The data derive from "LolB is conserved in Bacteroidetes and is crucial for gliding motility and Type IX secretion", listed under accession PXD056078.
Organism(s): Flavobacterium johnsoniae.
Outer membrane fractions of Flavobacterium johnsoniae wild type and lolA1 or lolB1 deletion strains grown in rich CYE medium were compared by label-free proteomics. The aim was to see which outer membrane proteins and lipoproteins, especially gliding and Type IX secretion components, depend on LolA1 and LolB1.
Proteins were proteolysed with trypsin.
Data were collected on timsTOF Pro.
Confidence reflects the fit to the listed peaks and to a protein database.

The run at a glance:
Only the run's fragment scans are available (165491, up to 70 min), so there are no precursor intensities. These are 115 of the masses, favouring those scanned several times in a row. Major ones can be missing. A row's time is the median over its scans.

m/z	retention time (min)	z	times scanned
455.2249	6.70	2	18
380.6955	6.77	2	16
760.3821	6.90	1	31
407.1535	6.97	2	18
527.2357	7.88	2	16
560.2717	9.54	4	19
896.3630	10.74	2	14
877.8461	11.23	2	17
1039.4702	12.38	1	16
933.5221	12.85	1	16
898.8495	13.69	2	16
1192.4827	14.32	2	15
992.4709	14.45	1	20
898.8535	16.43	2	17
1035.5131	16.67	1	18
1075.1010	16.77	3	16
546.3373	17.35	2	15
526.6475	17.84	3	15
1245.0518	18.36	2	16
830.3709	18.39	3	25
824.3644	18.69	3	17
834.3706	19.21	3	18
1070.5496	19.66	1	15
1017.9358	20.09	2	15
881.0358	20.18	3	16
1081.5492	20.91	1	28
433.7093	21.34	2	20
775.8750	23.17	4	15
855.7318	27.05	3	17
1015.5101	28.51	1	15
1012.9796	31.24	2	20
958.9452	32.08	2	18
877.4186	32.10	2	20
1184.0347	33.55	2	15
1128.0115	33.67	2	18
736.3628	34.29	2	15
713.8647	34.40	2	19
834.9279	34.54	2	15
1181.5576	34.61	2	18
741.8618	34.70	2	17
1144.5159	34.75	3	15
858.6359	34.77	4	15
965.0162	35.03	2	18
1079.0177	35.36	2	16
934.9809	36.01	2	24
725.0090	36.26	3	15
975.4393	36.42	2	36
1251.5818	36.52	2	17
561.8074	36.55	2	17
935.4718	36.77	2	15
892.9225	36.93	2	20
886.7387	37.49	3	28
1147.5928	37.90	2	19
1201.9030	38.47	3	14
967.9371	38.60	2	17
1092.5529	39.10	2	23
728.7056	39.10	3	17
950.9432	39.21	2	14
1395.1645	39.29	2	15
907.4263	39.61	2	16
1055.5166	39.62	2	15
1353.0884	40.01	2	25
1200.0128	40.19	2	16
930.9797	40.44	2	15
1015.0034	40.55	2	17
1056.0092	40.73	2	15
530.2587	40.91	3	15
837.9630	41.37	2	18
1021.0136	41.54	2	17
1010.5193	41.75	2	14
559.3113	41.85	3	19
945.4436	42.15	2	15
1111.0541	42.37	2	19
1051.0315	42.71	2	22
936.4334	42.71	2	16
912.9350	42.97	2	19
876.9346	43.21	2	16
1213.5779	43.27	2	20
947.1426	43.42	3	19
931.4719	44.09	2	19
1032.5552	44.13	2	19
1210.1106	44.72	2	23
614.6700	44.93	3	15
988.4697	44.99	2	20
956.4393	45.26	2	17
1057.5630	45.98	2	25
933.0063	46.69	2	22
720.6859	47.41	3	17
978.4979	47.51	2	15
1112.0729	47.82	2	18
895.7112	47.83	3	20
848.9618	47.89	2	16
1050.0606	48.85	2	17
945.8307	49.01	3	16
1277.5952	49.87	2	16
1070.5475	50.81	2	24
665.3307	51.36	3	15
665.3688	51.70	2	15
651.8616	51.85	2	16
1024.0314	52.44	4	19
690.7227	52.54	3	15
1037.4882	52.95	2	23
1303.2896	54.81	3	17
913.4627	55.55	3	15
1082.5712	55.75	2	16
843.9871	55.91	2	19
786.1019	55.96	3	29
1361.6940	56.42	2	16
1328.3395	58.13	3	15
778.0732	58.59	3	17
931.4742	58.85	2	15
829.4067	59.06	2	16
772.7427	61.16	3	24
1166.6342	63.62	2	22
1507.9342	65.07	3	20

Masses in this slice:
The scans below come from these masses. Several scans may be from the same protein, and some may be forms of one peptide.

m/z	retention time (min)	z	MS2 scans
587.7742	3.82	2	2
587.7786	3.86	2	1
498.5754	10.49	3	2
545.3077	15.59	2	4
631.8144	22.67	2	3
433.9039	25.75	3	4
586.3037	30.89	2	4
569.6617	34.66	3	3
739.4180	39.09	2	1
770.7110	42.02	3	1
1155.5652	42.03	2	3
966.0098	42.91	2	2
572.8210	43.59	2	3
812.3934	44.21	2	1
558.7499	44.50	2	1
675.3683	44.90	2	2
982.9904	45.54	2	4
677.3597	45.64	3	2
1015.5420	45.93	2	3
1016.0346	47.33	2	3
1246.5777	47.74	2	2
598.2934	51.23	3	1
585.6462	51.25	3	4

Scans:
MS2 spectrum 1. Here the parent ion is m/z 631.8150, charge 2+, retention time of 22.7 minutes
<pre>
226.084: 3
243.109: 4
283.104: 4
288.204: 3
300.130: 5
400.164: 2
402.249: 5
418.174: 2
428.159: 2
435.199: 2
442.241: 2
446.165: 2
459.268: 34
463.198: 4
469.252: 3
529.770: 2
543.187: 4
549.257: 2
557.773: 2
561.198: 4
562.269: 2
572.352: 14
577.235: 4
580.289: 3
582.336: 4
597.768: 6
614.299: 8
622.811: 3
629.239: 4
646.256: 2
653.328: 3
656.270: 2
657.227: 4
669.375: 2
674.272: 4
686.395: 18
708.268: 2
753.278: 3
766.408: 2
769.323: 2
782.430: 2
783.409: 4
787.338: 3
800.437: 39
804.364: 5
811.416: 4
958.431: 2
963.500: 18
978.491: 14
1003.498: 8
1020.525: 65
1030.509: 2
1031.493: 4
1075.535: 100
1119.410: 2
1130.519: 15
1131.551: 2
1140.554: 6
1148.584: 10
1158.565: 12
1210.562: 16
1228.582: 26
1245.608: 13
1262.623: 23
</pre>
Ion assignments: y2 +LR = 288.204, y3 +N = 402.249, y4 +G = 459.268, y5 +I = 572.352, y6 +N = 686.395, y7 +N = 800.437, y8 +Y = 963.500, y9 +G = 1020.525, y10 +Q = 1148.584, b2 +NQ = 243.109, b3 +G = 300.130, b4 +Y = 463.198, b5 +N = 577.235, b7 +NI = 804.364, y4-NH3 = 442.241, y6-NH3 = 669.375, y7-NH3 = 783.409, y9-NH3 = 1003.498, y10-NH3 = 1131.551, b2-NH3 = 226.084, b3-NH3 = 283.104, b4-NH3 = 446.165, b7-NH3 = 787.338, a4 = 435.199, prec-H2O^2 = 622.811, prec = 1262.623
Top candidate: NQGYNNIGNLR, very strong
From: SusC-like TonB-dependent receptor (Fjoh_1405, A5FK31)

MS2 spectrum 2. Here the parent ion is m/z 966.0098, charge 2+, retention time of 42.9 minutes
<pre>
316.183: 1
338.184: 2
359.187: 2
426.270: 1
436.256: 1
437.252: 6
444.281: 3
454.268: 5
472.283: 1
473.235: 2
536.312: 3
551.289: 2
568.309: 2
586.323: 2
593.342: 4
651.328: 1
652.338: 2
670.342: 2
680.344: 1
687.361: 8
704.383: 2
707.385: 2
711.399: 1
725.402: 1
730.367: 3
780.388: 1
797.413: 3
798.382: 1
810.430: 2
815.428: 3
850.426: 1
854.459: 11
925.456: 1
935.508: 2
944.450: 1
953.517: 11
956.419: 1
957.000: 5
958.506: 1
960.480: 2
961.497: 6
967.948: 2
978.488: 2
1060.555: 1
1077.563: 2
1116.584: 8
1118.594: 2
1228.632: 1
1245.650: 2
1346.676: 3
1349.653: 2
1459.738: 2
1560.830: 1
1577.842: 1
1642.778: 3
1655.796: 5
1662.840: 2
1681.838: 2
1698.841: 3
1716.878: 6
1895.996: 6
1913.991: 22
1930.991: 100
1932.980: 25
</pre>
Ion assignments: y2 +YR = 338.184, y3 +V = 437.252, y4 +V = 536.312, y5 +G = 593.342, y6 +N = 707.385, y7 +F = 854.459, y8 +V = 953.517, y9 +Y = 1116.584, y12 +NTQ = 1459.738, y12^2 = 730.367, y15 +GTV = 1716.878, b5 = 472.283, b6 +N = 586.323, b7 +T = 687.361, b8 +Q = 815.428, b9 +Y = 978.488, b10 +V = 1077.563, y15-H2O = 1698.841, y15-NH3^2 = 850.426, b5-H2O = 454.268, b6-H2O = 568.309, b7-NH3 = 670.342, b8-H2O = 797.413, b9-H2O = 960.480, a5 = 444.281, prec-H2O^2 = 957.000
Top candidate: TLGTVNTQYVFNGVVYR, very strong
From: SusC-like TonB-dependent receptor (Fjoh_1405, A5FK31)

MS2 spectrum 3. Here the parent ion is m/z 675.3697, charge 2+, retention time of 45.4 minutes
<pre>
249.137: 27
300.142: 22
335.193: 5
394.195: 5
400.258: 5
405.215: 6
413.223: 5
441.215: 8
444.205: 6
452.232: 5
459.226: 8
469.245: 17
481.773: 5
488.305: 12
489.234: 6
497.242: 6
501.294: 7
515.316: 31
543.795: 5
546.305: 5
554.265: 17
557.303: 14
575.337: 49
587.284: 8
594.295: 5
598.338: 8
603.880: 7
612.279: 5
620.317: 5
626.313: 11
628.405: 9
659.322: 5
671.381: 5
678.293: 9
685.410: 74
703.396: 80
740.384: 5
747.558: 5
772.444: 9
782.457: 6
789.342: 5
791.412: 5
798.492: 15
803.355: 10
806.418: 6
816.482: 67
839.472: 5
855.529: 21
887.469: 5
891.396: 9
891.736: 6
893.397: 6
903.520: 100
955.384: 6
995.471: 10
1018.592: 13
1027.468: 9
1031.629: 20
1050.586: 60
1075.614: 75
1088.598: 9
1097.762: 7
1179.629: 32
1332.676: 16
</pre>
Ion assignments: y4 = 488.305, y5 +S = 575.337, y6 +Q = 703.396, y7 +L = 816.482, y8 +S = 903.520, y9 +F = 1050.586, y10 +E = 1179.629, internal LQSD = 444.205
Top candidate: GLEFSLQSDIIK, very strong
From: SusC-like TonB-dependent receptor (Fjoh_1405, A5FK31)

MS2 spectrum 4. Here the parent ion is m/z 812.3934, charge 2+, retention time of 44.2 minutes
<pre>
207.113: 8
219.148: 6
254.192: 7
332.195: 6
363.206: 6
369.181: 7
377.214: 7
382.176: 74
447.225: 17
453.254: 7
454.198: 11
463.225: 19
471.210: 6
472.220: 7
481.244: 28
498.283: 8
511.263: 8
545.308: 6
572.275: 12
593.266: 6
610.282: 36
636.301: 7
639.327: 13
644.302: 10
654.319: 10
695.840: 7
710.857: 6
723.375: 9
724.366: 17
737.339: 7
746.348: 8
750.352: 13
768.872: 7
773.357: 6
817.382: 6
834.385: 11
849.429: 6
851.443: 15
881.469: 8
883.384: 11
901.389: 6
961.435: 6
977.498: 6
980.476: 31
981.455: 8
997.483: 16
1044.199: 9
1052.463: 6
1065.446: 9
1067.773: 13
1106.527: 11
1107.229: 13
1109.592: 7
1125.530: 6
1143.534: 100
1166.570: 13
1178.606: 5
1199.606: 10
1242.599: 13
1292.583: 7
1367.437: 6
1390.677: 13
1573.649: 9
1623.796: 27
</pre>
Ion assignments: y3 +ANK = 332.195, y4 +D = 447.225, y5 +Y = 610.282, y6 +L = 723.375, y8 +EQ = 980.476, y9 +Y = 1143.534, y9^2 = 572.275, y10 +V = 1242.599, y12^2 +FF = 768.872, b3 +SFF = 382.176, b4 +V = 481.244, b5 +Y = 644.302, b6 +E = 773.357, b10 = 1292.583, y5-NH3 = 593.266, y7-NH3 = 834.385, y9-H2O = 1125.530, b4-H2O = 463.225, b7-H2O = 883.384, b8-NH3 = 997.483, a2 = 207.113
Top candidate: SFFVYEQLYDANK, very strong
From: SusC-like TonB-dependent receptor (Fjoh_1405, A5FK31)

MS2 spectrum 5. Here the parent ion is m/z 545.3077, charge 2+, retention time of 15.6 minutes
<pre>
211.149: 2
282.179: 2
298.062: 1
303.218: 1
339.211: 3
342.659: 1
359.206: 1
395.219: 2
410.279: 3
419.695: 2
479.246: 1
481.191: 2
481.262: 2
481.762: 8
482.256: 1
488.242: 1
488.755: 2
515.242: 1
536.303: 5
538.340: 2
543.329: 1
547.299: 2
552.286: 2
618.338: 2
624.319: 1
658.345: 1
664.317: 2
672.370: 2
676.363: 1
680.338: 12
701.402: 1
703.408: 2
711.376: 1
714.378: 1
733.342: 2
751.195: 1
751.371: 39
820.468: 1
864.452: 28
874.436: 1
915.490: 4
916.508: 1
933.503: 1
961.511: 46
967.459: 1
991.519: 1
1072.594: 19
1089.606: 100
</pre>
Ion assignments: y4 = 552.286, y6 +GA = 680.338, y7 +A = 751.371, y8 +I = 864.452, y9 +P = 961.511, y9^2 = 481.262, b4 = 410.279, b6 +GA = 538.340, b7 +Y = 701.402, b9 +VD = 915.490, prec-H2O^2 = 536.303, prec = 1089.606
Top candidate: KPIAGAYVDR, very strong
From: SusC-like TonB-dependent receptor (Fjoh_1405, A5FK31)

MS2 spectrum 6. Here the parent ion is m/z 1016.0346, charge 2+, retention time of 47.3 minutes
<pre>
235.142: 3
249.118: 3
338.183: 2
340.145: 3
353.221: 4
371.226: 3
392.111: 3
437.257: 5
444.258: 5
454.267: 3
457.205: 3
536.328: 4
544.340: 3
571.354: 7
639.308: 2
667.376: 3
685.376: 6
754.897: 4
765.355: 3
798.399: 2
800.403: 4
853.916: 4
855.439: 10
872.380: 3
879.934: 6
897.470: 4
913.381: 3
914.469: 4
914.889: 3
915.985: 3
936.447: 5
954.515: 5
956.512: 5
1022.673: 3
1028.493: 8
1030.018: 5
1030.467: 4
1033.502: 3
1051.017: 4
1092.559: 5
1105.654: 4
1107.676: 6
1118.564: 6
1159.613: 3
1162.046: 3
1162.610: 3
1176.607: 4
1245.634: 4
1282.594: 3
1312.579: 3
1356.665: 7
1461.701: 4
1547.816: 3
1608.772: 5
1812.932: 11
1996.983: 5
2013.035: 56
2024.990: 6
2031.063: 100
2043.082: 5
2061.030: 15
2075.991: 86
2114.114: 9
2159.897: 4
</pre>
Relative to scan 2, the neutral mass is about 100.05 Da heavier. Shared peaks include that scan's y2 and y3. Moved by the same mass: scan 2's y7 to 954.515 (y8 here).
Ion assignments: y2 +YR = 338.183, y3 +V = 437.257, y4 +V = 536.328, y7 +FN[Deamidated]G = 855.439, y8 +V = 954.515, y10 +QY = 1245.634, y16^2 = 915.985, b4 = 371.226, b6 +TV = 571.354, b7 +N = 685.376, b11 = 1176.607, y16-H2O = 1812.932, b4-H2O = 353.221, b5-H2O = 454.267, b7-H2O = 667.376, b9-NH3 = 897.470, b11-NH3 = 1159.613, prec = 2031.063
Top candidate: VTLGTVNTQYVFN[Deamidated]GVVYR, strong
From: SusC-like TonB-dependent receptor (Fjoh_1405, A5FK31)

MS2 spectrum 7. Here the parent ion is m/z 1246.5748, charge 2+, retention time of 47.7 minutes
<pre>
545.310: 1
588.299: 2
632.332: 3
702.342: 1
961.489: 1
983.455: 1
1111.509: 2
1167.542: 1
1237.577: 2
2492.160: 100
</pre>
Ion assignments: y5 = 545.310, y6 +S = 632.332, y9 +MGY = 983.455, y21^2 = 1167.542, b7-NH3 = 702.342, prec-H2O^2 = 1237.577, prec = 2492.160
Top candidate: ASLGNYIFDNVNSNMGYSDAALR, weak
From: SusC-like TonB-dependent receptor (Fjoh_1405, A5FK31), if the peptide is right

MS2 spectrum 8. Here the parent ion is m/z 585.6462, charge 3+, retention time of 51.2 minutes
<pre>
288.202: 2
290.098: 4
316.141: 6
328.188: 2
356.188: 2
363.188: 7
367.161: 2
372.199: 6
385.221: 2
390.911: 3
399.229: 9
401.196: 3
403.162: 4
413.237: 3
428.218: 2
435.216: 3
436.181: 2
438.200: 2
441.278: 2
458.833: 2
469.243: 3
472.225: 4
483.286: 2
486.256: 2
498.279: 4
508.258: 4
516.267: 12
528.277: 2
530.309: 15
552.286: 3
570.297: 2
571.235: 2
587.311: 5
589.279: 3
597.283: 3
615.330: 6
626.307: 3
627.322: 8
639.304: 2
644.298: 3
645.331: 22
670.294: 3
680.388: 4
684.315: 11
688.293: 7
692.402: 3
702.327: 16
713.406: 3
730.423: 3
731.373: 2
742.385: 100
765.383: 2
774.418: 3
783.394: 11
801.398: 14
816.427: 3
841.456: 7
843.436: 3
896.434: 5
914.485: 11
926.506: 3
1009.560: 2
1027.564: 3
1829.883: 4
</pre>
Ion assignments: y2 +LR = 288.202, y5 +GAN = 530.309, y6 +D = 645.331, y7 +P = 742.385, y8 +V = 841.456, b3 +SSD = 290.098, b5 +LL = 516.267, b6 +A = 587.311, b7 +D = 702.327, b8 +V = 801.398, b9 +L = 914.485, y3-NH3 = 385.221, y6-H2O = 627.322, y7-NH3^2 = 363.188, b7-H2O = 684.315, b8-H2O = 783.394, internal DVL = 328.188, internal DLLA = 413.237
Top candidate: SSDLLADVLVPDGANLR, very strong
From: SusC-like TonB-dependent receptor (Fjoh_1405, A5FK31)

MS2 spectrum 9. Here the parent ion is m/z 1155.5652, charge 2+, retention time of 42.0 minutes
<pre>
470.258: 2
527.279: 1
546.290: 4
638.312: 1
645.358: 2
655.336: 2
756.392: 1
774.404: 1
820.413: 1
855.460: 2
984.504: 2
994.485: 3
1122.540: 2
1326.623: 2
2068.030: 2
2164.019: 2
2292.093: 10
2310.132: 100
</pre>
Ion assignments: y5 = 546.290, y6 +V = 645.358, y7 +E = 774.404, y9 +GY = 994.485, y10 +Q = 1122.540, y12 +GF = 1326.623, y19 = 2068.030, b4 = 470.258, b5 +G = 527.279, b6 +Q = 655.336, b7 +T = 756.392, b8 +V = 855.460, b9 +E = 984.504, b20 = 2164.019, b6-NH3 = 638.312, prec = 2310.132
Top candidate: IENLGQTVEGFQGYEVGDNIK, very strong
From: SusC-like TonB-dependent receptor (Fjoh_1405, A5FK31)

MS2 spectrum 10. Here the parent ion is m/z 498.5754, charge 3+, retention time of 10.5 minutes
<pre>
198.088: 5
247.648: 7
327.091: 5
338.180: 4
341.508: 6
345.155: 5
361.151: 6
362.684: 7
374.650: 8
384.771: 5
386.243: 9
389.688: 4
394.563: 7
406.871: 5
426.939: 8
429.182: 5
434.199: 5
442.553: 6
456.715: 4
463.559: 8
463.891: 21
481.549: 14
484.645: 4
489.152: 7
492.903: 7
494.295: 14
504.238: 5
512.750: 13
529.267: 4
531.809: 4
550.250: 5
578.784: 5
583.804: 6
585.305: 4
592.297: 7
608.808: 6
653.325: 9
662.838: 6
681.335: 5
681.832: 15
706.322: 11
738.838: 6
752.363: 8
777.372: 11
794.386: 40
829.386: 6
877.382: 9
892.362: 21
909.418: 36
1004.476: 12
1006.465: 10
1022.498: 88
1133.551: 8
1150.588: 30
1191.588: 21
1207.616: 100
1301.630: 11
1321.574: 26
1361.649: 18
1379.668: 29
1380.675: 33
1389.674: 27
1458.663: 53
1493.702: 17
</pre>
Ion assignments: y2 +YR = 338.180, y3^2 +R = 247.648, y6 +AND = 794.386, y7 +D = 909.418, y8 +I = 1022.498, y9 +K = 1150.588, y10 +G = 1207.616, y12 +GD = 1379.668, b6 = 585.305, y5-NH3 = 706.322, y6-NH3 = 777.372, y8-H2O = 1004.476, y9-NH3 = 1133.551, y11-NH3^2 = 653.325, y12-H2O = 1361.649, y12-H2O^2 = 681.335, y12-NH3^2 = 681.832, b4-NH3 = 327.091, b9-H2O^2 = 434.199, prec-NH3^3 = 492.903, prec = 1493.702, y12+i = 1380.675
Top candidate: NGDGKIDANDRYR, very strong
From: SusC-like TonB-dependent receptor (Fjoh_1405, A5FK31)

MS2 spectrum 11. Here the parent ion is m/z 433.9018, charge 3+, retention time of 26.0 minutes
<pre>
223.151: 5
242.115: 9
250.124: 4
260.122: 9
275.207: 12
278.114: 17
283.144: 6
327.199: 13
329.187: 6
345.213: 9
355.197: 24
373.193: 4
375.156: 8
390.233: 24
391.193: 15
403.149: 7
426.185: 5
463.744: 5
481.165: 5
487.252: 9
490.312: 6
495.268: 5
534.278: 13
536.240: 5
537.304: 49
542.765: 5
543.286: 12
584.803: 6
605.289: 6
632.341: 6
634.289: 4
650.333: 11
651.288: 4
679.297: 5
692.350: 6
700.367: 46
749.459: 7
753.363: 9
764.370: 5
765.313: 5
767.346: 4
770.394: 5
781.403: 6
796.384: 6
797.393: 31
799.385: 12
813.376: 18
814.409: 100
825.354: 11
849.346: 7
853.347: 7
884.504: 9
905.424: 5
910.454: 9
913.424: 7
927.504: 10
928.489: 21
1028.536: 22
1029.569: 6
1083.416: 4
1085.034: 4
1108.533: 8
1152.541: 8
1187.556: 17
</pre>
Ion assignments: y2 +KK = 275.207, y3 +D = 390.233, y4 +F = 537.304, y5 +Y = 700.367, y6 +N = 814.409, y7 +L = 927.504, y8 +T = 1028.536, y9^2 +G = 543.286, b8 = 910.454, y6-NH3 = 797.393, y9-H2O^2 = 534.278, y10-H2O^2 = 584.803, b4-H2O = 355.197, internal TGT-H2O = 242.115, internal TGT = 260.122, internal NY = 278.114
Top candidate: ITGTLNYFDKK, weak; alternatively ITGTINYFDKK, weak
These differ only by I and L, which have the same mass.
From: SusC-like TonB-dependent receptor (Fjoh_1405, A5FK31)

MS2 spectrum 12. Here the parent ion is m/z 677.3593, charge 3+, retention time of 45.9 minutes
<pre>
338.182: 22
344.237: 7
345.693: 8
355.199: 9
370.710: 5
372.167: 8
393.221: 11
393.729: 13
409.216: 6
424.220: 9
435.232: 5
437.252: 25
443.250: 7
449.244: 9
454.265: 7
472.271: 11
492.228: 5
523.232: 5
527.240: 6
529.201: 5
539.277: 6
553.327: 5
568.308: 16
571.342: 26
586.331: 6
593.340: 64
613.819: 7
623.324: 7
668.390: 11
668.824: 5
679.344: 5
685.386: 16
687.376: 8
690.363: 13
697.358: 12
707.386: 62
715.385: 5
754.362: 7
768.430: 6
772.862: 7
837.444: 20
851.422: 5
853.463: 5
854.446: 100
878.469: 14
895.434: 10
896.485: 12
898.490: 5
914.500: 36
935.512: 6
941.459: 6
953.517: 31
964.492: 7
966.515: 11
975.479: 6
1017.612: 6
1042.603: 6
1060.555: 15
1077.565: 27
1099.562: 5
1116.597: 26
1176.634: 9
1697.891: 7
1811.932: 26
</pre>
Compared with scan 6, the neutral mass is about 1.00 Da lighter. The peaks in common include that scan's b6, b7, y2 and y3. Moved by the same mass: that scan's y7 to 854.446, y8 to 953.517.
Ion assignments: y2 +YR = 338.182, y3 +V = 437.252, y5 +GV = 593.340, y6 +N = 707.386, y7 +F = 854.446, y8 +V = 953.517, y9 +Y = 1116.597, b5 = 472.271, b6 +V = 571.342, b7 +N = 685.386, b9 +TQ = 914.500, b10 +Y = 1077.565, b11 +V = 1176.634, y6-NH3 = 690.363, y9-NH3 = 1099.562, y16-H2O = 1811.932, b5-H2O = 454.265, b6-H2O = 553.327, b8-H2O = 768.430, b9-H2O = 896.485
Top candidate: VTLGTVNTQYVFNGVVYR, very strong
From: SusC-like TonB-dependent receptor (Fjoh_1405, A5FK31)

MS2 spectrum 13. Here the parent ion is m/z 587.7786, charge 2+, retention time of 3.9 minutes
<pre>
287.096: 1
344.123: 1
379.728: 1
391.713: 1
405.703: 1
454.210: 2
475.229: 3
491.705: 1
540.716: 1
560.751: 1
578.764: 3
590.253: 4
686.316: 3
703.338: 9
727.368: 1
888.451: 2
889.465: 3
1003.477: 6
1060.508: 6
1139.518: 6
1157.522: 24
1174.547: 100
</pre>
Compared with scan 10, this peptide measures about 319.16 Da lighter. Shifted by that mass: that scan's y6 to 475.229 (y4 here), y7 to 590.253 (y5 here), y8 to 703.338 (y6 here), y10 to 888.451 (y8 here), y12 to 1060.508 (y10 here).
Ion assignments: y4 = 475.229, y5 +D = 590.253, y6 +I = 703.338, y8 +GK = 888.451, y9 +D = 1003.477, y10 +G = 1060.508, b3 +NGD = 287.096, b4 +G = 344.123, y6-NH3 = 686.316, b5-H2O = 454.210, prec-H2O^2 = 578.764, prec = 1174.547
Top candidate: NGDGKIDANDR, very strong
From: SusC-like TonB-dependent receptor (Fjoh_1405, A5FK31)

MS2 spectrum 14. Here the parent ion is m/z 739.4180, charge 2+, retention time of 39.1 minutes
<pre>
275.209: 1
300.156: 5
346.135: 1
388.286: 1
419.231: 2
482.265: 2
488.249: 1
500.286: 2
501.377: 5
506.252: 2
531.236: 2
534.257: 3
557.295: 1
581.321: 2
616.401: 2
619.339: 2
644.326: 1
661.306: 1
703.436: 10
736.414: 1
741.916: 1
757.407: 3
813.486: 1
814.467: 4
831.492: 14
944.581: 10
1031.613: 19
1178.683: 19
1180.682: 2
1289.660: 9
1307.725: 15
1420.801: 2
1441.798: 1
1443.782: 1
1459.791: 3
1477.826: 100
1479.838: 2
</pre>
Against scan 3, the neutral mass is about 128.10 Da heavier. Shifted by that mass: that scan's y4 to 616.401 (y5 here), y5 to 703.436 (y6 here), y6 to 831.492 (y7 here), y7 to 944.581 (y8 here), y8 to 1031.613 (y9 here).
Ion assignments: y2 +KK = 275.209, y4 +II = 501.377, y5 +D = 616.401, y6 +S = 703.436, y7 +Q = 831.492, y8 +L = 944.581, y9 +S = 1031.613, y10 +F = 1178.683, y11 +E = 1307.725, y12 +L = 1420.801, b3 +GLE = 300.156, b5 +FS = 534.257, y7-H2O = 813.486, y7-NH3 = 814.467, prec = 1477.826
Top candidate: GLEFSLQSDIIKK, very strong
From: SusC-like TonB-dependent receptor (Fjoh_1405, A5FK31)

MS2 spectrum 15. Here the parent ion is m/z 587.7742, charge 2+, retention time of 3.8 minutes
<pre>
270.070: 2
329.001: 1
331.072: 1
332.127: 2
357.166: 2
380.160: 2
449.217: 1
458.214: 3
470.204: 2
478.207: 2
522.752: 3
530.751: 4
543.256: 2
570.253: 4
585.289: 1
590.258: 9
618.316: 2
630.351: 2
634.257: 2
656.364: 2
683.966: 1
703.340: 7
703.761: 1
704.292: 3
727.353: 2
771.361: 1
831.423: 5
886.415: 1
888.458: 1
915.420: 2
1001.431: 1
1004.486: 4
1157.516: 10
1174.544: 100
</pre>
The same precursor as scan 13 and at about the same time. Shared peaks include that scan's y5, y6 and y8.
Ion assignments: y5 = 590.258, y6 +I = 703.340, y7 +K = 831.423, y8 +G = 888.458, y10^2 +GD = 530.751, b6 = 585.289, b8 +DA = 771.361, b3-NH3 = 270.070, prec = 1174.544
Top candidate: NGDGKIDANDR, very strong
From: SusC-like TonB-dependent receptor (Fjoh_1405, A5FK31)

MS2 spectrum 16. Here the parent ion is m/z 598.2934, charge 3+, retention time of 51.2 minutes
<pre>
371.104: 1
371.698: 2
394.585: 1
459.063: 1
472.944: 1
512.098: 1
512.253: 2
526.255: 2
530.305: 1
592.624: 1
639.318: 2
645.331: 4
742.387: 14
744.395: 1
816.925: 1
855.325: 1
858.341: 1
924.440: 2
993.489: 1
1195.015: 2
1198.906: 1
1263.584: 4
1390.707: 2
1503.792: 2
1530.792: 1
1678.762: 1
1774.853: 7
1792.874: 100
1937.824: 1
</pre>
Ion assignments: y5 = 530.305, y6 +D = 645.331, y7 +P = 742.387, y7^2 = 371.698, y12^2 = 639.318, y13 +L = 1390.707, y14 +L = 1503.792, b12 = 1263.584, prec-NH3^3 = 592.624, prec = 1792.874
Top candidate: SSDLLADVLVPDGANLR with a calcium ion in place of two protons (+37.947 Da); the site is not settled, weak
From: SusC-like TonB-dependent receptor (Fjoh_1405, A5FK31), if the peptide is right

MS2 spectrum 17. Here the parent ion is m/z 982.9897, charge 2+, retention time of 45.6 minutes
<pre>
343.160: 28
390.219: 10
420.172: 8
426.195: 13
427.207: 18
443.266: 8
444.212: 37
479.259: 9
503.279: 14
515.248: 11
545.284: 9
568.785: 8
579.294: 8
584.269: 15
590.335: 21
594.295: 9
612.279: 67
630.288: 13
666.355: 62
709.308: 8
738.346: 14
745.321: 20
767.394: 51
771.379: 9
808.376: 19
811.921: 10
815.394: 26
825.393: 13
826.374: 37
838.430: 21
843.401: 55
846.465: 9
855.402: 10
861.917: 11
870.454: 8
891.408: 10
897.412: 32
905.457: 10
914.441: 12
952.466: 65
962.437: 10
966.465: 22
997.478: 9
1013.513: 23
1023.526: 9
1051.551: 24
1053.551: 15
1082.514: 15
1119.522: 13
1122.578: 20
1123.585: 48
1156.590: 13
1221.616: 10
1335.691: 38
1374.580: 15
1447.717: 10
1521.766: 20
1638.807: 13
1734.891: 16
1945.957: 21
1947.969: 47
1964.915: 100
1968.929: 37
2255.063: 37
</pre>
Ion assignments: y4 = 503.279, y5 +Y = 666.355, y6 +T = 767.394, y7 +A = 838.430, y8 +N = 952.466, y9 +V = 1051.551, y10 +A = 1122.578, y12 +NV = 1335.691, y13 +W = 1521.766, y14^2 +T = 811.921, b3 +DNL = 343.160, b4 +T = 444.212, b5 +W = 630.288, b7 +NV = 843.401, b8 +A = 914.441, b9 +V = 1013.513, b4-H2O = 426.195, b5-H2O = 612.279, b7-H2O = 825.393, b7-NH3 = 826.374, b8-NH3 = 897.412
Top candidate: DNLTWNVAVNATYLDQK, very strong
From: SusC-like TonB-dependent receptor (Fjoh_1405, A5FK31)

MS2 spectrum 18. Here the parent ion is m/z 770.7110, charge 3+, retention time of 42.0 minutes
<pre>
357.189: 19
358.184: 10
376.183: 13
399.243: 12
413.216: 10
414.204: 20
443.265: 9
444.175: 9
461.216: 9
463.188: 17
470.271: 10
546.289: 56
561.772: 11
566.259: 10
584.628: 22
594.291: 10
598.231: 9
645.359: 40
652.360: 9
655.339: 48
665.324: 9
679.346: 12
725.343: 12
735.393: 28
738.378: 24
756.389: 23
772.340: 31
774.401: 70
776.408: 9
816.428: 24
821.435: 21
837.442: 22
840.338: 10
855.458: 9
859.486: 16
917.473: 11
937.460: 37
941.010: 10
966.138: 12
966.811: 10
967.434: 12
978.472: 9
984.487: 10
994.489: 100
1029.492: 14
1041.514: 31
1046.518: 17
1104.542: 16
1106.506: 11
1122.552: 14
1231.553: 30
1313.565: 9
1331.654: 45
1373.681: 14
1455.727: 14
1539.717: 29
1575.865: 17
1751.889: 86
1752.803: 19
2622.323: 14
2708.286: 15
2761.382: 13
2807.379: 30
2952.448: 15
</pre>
Same neutral mass as scan 9, at another charge and at about the same time. Shared peaks include scan 9's b7, b8, b9, y5, y6, y7, y9 and y10.
Ion assignments: y5 = 546.289, y6 +V = 645.359, y7 +E = 774.401, y8 +Y = 937.460, y9 +G = 994.489, y10 +Q = 1122.552, y10^2 = 561.772, b6 = 655.339, b7 +T = 756.389, b8 +V = 855.458, b9 +E = 984.487, b10 +G = 1041.514, b13 +FQG = 1373.681, y10-H2O = 1104.542, b7-H2O = 738.378, b8-H2O = 837.442, internal NLGQ = 413.216
Top candidate: IENLGQTVEGFQGYEVGDNIK, very strong
From: SusC-like TonB-dependent receptor (Fjoh_1405, A5FK31)

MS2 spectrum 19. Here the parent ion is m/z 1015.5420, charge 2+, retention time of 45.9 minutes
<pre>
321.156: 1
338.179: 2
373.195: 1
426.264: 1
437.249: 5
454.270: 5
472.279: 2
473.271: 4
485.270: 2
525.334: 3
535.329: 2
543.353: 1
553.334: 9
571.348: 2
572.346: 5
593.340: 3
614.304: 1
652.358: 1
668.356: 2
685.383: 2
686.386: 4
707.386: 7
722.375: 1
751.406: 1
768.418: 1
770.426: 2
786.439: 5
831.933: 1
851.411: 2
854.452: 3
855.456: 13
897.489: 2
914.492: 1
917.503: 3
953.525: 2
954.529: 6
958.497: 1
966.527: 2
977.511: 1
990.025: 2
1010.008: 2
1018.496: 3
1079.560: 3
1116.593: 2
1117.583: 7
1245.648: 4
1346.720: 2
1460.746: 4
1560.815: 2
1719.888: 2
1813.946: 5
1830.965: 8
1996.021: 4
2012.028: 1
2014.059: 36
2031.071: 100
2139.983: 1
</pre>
The same neutral mass as scan 12, at another charge and at about the same time. Recurring here: that scan's b9, y2, y3, y5, y6, y7, y8 and y9.
Ion assignments: y2 +YR = 338.179, y3 +V = 437.249, y5 +GV = 593.340, y6 +N = 707.386, y7 +F = 854.452, y8 +V = 953.525, y9 +Y = 1116.593, b5 = 472.279, b6 +V = 571.348, b7 +N = 685.383, b8 +T = 786.439, b9 +Q = 914.492, y2-NH3 = 321.156, y10-NH3^2 = 614.304, b5-H2O = 454.270, b6-H2O = 553.334, b7-NH3 = 668.356, b8-H2O = 768.418, a6 = 543.353
Top candidate: VTLGTVNTQYVFNGVVYR, very strong
From: SusC-like TonB-dependent receptor (Fjoh_1405, A5FK31)

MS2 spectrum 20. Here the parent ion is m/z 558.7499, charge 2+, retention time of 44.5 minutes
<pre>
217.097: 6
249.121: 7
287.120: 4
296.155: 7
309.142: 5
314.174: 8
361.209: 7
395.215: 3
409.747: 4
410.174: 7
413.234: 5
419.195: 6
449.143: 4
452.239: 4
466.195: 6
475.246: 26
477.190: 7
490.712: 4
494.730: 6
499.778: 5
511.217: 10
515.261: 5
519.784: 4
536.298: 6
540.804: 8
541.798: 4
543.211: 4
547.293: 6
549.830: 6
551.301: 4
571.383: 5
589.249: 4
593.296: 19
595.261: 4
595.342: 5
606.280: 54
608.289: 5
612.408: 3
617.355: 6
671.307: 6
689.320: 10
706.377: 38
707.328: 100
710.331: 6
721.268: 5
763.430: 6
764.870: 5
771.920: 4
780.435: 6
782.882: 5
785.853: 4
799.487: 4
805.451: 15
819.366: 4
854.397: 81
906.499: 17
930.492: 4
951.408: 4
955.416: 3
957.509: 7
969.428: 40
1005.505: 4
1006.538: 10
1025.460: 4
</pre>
Ion assignments: y3 +NWR = 475.246, y4 +M = 606.280, y5 +T = 707.328, y6 +F = 854.397, y7 +D = 969.428, b3 +FDF = 410.174, b4 +T = 511.217, y4-NH3 = 589.249, y5-H2O = 689.320, y6-NH3^2 = 419.195, y7-H2O = 951.408, internal FT = 249.121
Top candidate: FDFTMNWR, very strong
From: SusC-like TonB-dependent receptor (Fjoh_1405, A5FK31)

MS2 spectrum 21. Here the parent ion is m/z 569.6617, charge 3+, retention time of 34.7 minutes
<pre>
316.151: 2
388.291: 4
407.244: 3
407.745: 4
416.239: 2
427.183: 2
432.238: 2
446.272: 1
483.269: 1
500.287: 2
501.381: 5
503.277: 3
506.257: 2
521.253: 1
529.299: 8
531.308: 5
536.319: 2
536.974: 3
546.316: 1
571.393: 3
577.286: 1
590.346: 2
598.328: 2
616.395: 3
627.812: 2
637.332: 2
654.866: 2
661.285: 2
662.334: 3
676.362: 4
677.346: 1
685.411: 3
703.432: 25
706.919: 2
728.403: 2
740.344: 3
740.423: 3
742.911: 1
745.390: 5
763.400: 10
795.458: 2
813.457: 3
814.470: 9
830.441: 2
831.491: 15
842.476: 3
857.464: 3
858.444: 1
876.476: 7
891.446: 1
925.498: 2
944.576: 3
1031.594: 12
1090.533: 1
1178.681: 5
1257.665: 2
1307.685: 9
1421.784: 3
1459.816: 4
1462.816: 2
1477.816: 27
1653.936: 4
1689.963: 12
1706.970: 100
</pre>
Against scan 14, the neutral mass is about 229.14 Da heavier. Recurring here: that scan's y4, y5, y6, y7, y8, y9 and y10. Moved by the same mass: scan 14's b3 to 529.299 (b5 here), b5 to 763.400 (b7 here).
Ion assignments: y3 +IKK = 388.291, y4 +I = 501.381, y5 +D = 616.395, y6 +S = 703.432, y7 +Q = 831.491, y8 +L = 944.576, y9 +S = 1031.594, y10 +F = 1178.681, y13 +GLE = 1477.816, b5 = 529.299, b6 +F = 676.362, b7 +S = 763.400, b8 +L = 876.476, y6-H2O = 685.411, y7-NH3 = 814.470, y7-H2O^2 = 407.244, y7-NH3^2 = 407.745, y13-H2O = 1459.816, b7-H2O = 745.390, prec = 1706.970, internal SDI = 316.151
Top candidate: TKGLEFSLQSDIIKK, very strong
From: SusC-like TonB-dependent receptor (Fjoh_1405, A5FK31)

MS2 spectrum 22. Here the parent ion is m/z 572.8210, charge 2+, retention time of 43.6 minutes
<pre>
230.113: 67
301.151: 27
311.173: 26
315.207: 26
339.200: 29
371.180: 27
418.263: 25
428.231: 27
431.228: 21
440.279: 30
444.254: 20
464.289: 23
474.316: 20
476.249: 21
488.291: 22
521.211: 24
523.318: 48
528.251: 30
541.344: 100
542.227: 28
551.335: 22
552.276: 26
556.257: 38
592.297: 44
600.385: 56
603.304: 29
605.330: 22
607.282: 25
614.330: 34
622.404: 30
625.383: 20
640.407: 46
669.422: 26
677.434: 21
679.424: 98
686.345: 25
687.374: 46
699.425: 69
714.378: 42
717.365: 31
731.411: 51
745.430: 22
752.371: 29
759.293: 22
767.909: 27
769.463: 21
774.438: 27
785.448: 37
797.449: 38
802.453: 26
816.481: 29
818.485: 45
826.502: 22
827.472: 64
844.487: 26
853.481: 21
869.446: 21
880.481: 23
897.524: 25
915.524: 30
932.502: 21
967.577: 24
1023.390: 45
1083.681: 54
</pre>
Ion assignments: y2 +PN = 230.113, y3 +A = 301.151, y9 = 932.502, b4 = 440.279, b5 +T = 541.344, b6 +V = 640.407, b8 +GF = 844.487, b9 +A = 915.524, b5-H2O = 523.318, b6-H2O = 622.404, b7-H2O = 679.424, b8-NH3 = 827.472, b9-H2O = 897.524
Top candidate: VLINTVGFAPN, very strong
From: SusC-like TonB-dependent receptor (Fjoh_1405, A5FK31)

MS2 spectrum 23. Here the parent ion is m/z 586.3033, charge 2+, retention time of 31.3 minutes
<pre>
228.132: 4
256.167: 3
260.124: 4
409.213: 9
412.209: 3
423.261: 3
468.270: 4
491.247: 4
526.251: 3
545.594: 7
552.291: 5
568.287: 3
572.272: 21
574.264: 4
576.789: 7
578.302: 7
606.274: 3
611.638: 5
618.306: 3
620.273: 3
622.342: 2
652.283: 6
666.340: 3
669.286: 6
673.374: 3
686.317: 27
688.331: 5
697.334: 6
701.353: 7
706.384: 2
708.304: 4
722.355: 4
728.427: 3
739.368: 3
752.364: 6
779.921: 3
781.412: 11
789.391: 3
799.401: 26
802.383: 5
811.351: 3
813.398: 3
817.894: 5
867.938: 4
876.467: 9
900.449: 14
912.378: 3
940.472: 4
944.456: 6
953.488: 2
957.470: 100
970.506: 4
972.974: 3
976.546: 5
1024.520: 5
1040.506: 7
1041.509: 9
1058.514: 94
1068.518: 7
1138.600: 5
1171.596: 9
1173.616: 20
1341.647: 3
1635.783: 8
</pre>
Ion assignments: y3 +FDK = 409.213, y4 +Y = 572.272, y5 +N = 686.317, y6 +L = 799.401, y7 +T = 900.449, y8 +G = 957.470, y9 +T = 1058.514, y5-NH3 = 669.286, y9-H2O = 1040.506, prec = 1171.596, internal TGT = 260.124
Top candidate: ITGTLNYFDK, weak; alternatively ITGTINYFDK, weak
These differ only by I and L, which have the same mass.
From: SusC-like TonB-dependent receptor (Fjoh_1405, A5FK31)

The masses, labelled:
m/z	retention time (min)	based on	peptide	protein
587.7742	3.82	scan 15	NGDGKIDANDR	SusC-like TonB-dependent receptor (A5FK31)
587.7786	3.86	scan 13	NGDGKIDANDR	SusC-like TonB-dependent receptor (A5FK31)
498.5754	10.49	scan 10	NGDGKIDANDRYR	SusC-like TonB-dependent receptor (A5FK31)
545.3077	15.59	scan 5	KPIAGAYVDR	SusC-like TonB-dependent receptor (A5FK31)
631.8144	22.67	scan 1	NQGYNNIGNLR	SusC-like TonB-dependent receptor (A5FK31)
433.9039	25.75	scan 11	ITGTLNYFDKK (I or L uncertain)	SusC-like TonB-dependent receptor (A5FK31)
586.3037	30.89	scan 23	ITGTLNYFDK (I or L uncertain)	SusC-like TonB-dependent receptor (A5FK31)
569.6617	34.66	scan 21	TKGLEFSLQSDIIKK	SusC-like TonB-dependent receptor (A5FK31)
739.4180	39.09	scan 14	GLEFSLQSDIIKK	SusC-like TonB-dependent receptor (A5FK31)
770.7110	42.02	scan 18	IENLGQTVEGFQGYEVGDNIK	SusC-like TonB-dependent receptor (A5FK31)
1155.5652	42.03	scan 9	IENLGQTVEGFQGYEVGDNIK	SusC-like TonB-dependent receptor (A5FK31)
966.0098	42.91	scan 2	TLGTVNTQYVFNGVVYR	SusC-like TonB-dependent receptor (A5FK31)
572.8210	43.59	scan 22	VLINTVGFAPN	SusC-like TonB-dependent receptor (A5FK31)
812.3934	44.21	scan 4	SFFVYEQLYDANK	SusC-like TonB-dependent receptor (A5FK31)
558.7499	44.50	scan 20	FDFTMNWR	SusC-like TonB-dependent receptor (A5FK31)
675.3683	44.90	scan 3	GLEFSLQSDIIK	SusC-like TonB-dependent receptor (A5FK31)
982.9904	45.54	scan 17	DNLTWNVAVNATYLDQK	SusC-like TonB-dependent receptor (A5FK31)
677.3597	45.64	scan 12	VTLGTVNTQYVFNGVVYR	SusC-like TonB-dependent receptor (A5FK31)
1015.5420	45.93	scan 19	VTLGTVNTQYVFNGVVYR	SusC-like TonB-dependent receptor (A5FK31)
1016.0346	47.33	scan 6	VTLGTVNTQYVFN[Deamidated]GVVYR	SusC-like TonB-dependent receptor (A5FK31)
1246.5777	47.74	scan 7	ASLGNYIFDNVNSNMGYSDAALR (uncertain)	SusC-like TonB-dependent receptor (A5FK31), if the peptide is right
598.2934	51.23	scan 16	SSDLLADVLVPDGANLR plus a calcium ion in place of two protons (+37.947 Da), site not determined (only a guess)	SusC-like TonB-dependent receptor (A5FK31), if the peptide is right
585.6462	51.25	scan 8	SSDLLADVLVPDGANLR	SusC-like TonB-dependent receptor (A5FK31)

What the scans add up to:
- Scans 1, 2, 3, 4, 5, 6, 8, 9, 10, 11, 12, 13, 14, 15, 17, 18, 19, 20, 21, 22 and 23: 17 peptides of SusC-like TonB-dependent receptor (Fjoh_1405, A5FK31). These scans cover residues 644-661, 693-784, 791-837 and 858-865 of its 993 residues. Scans 7 and 16 may belong here too.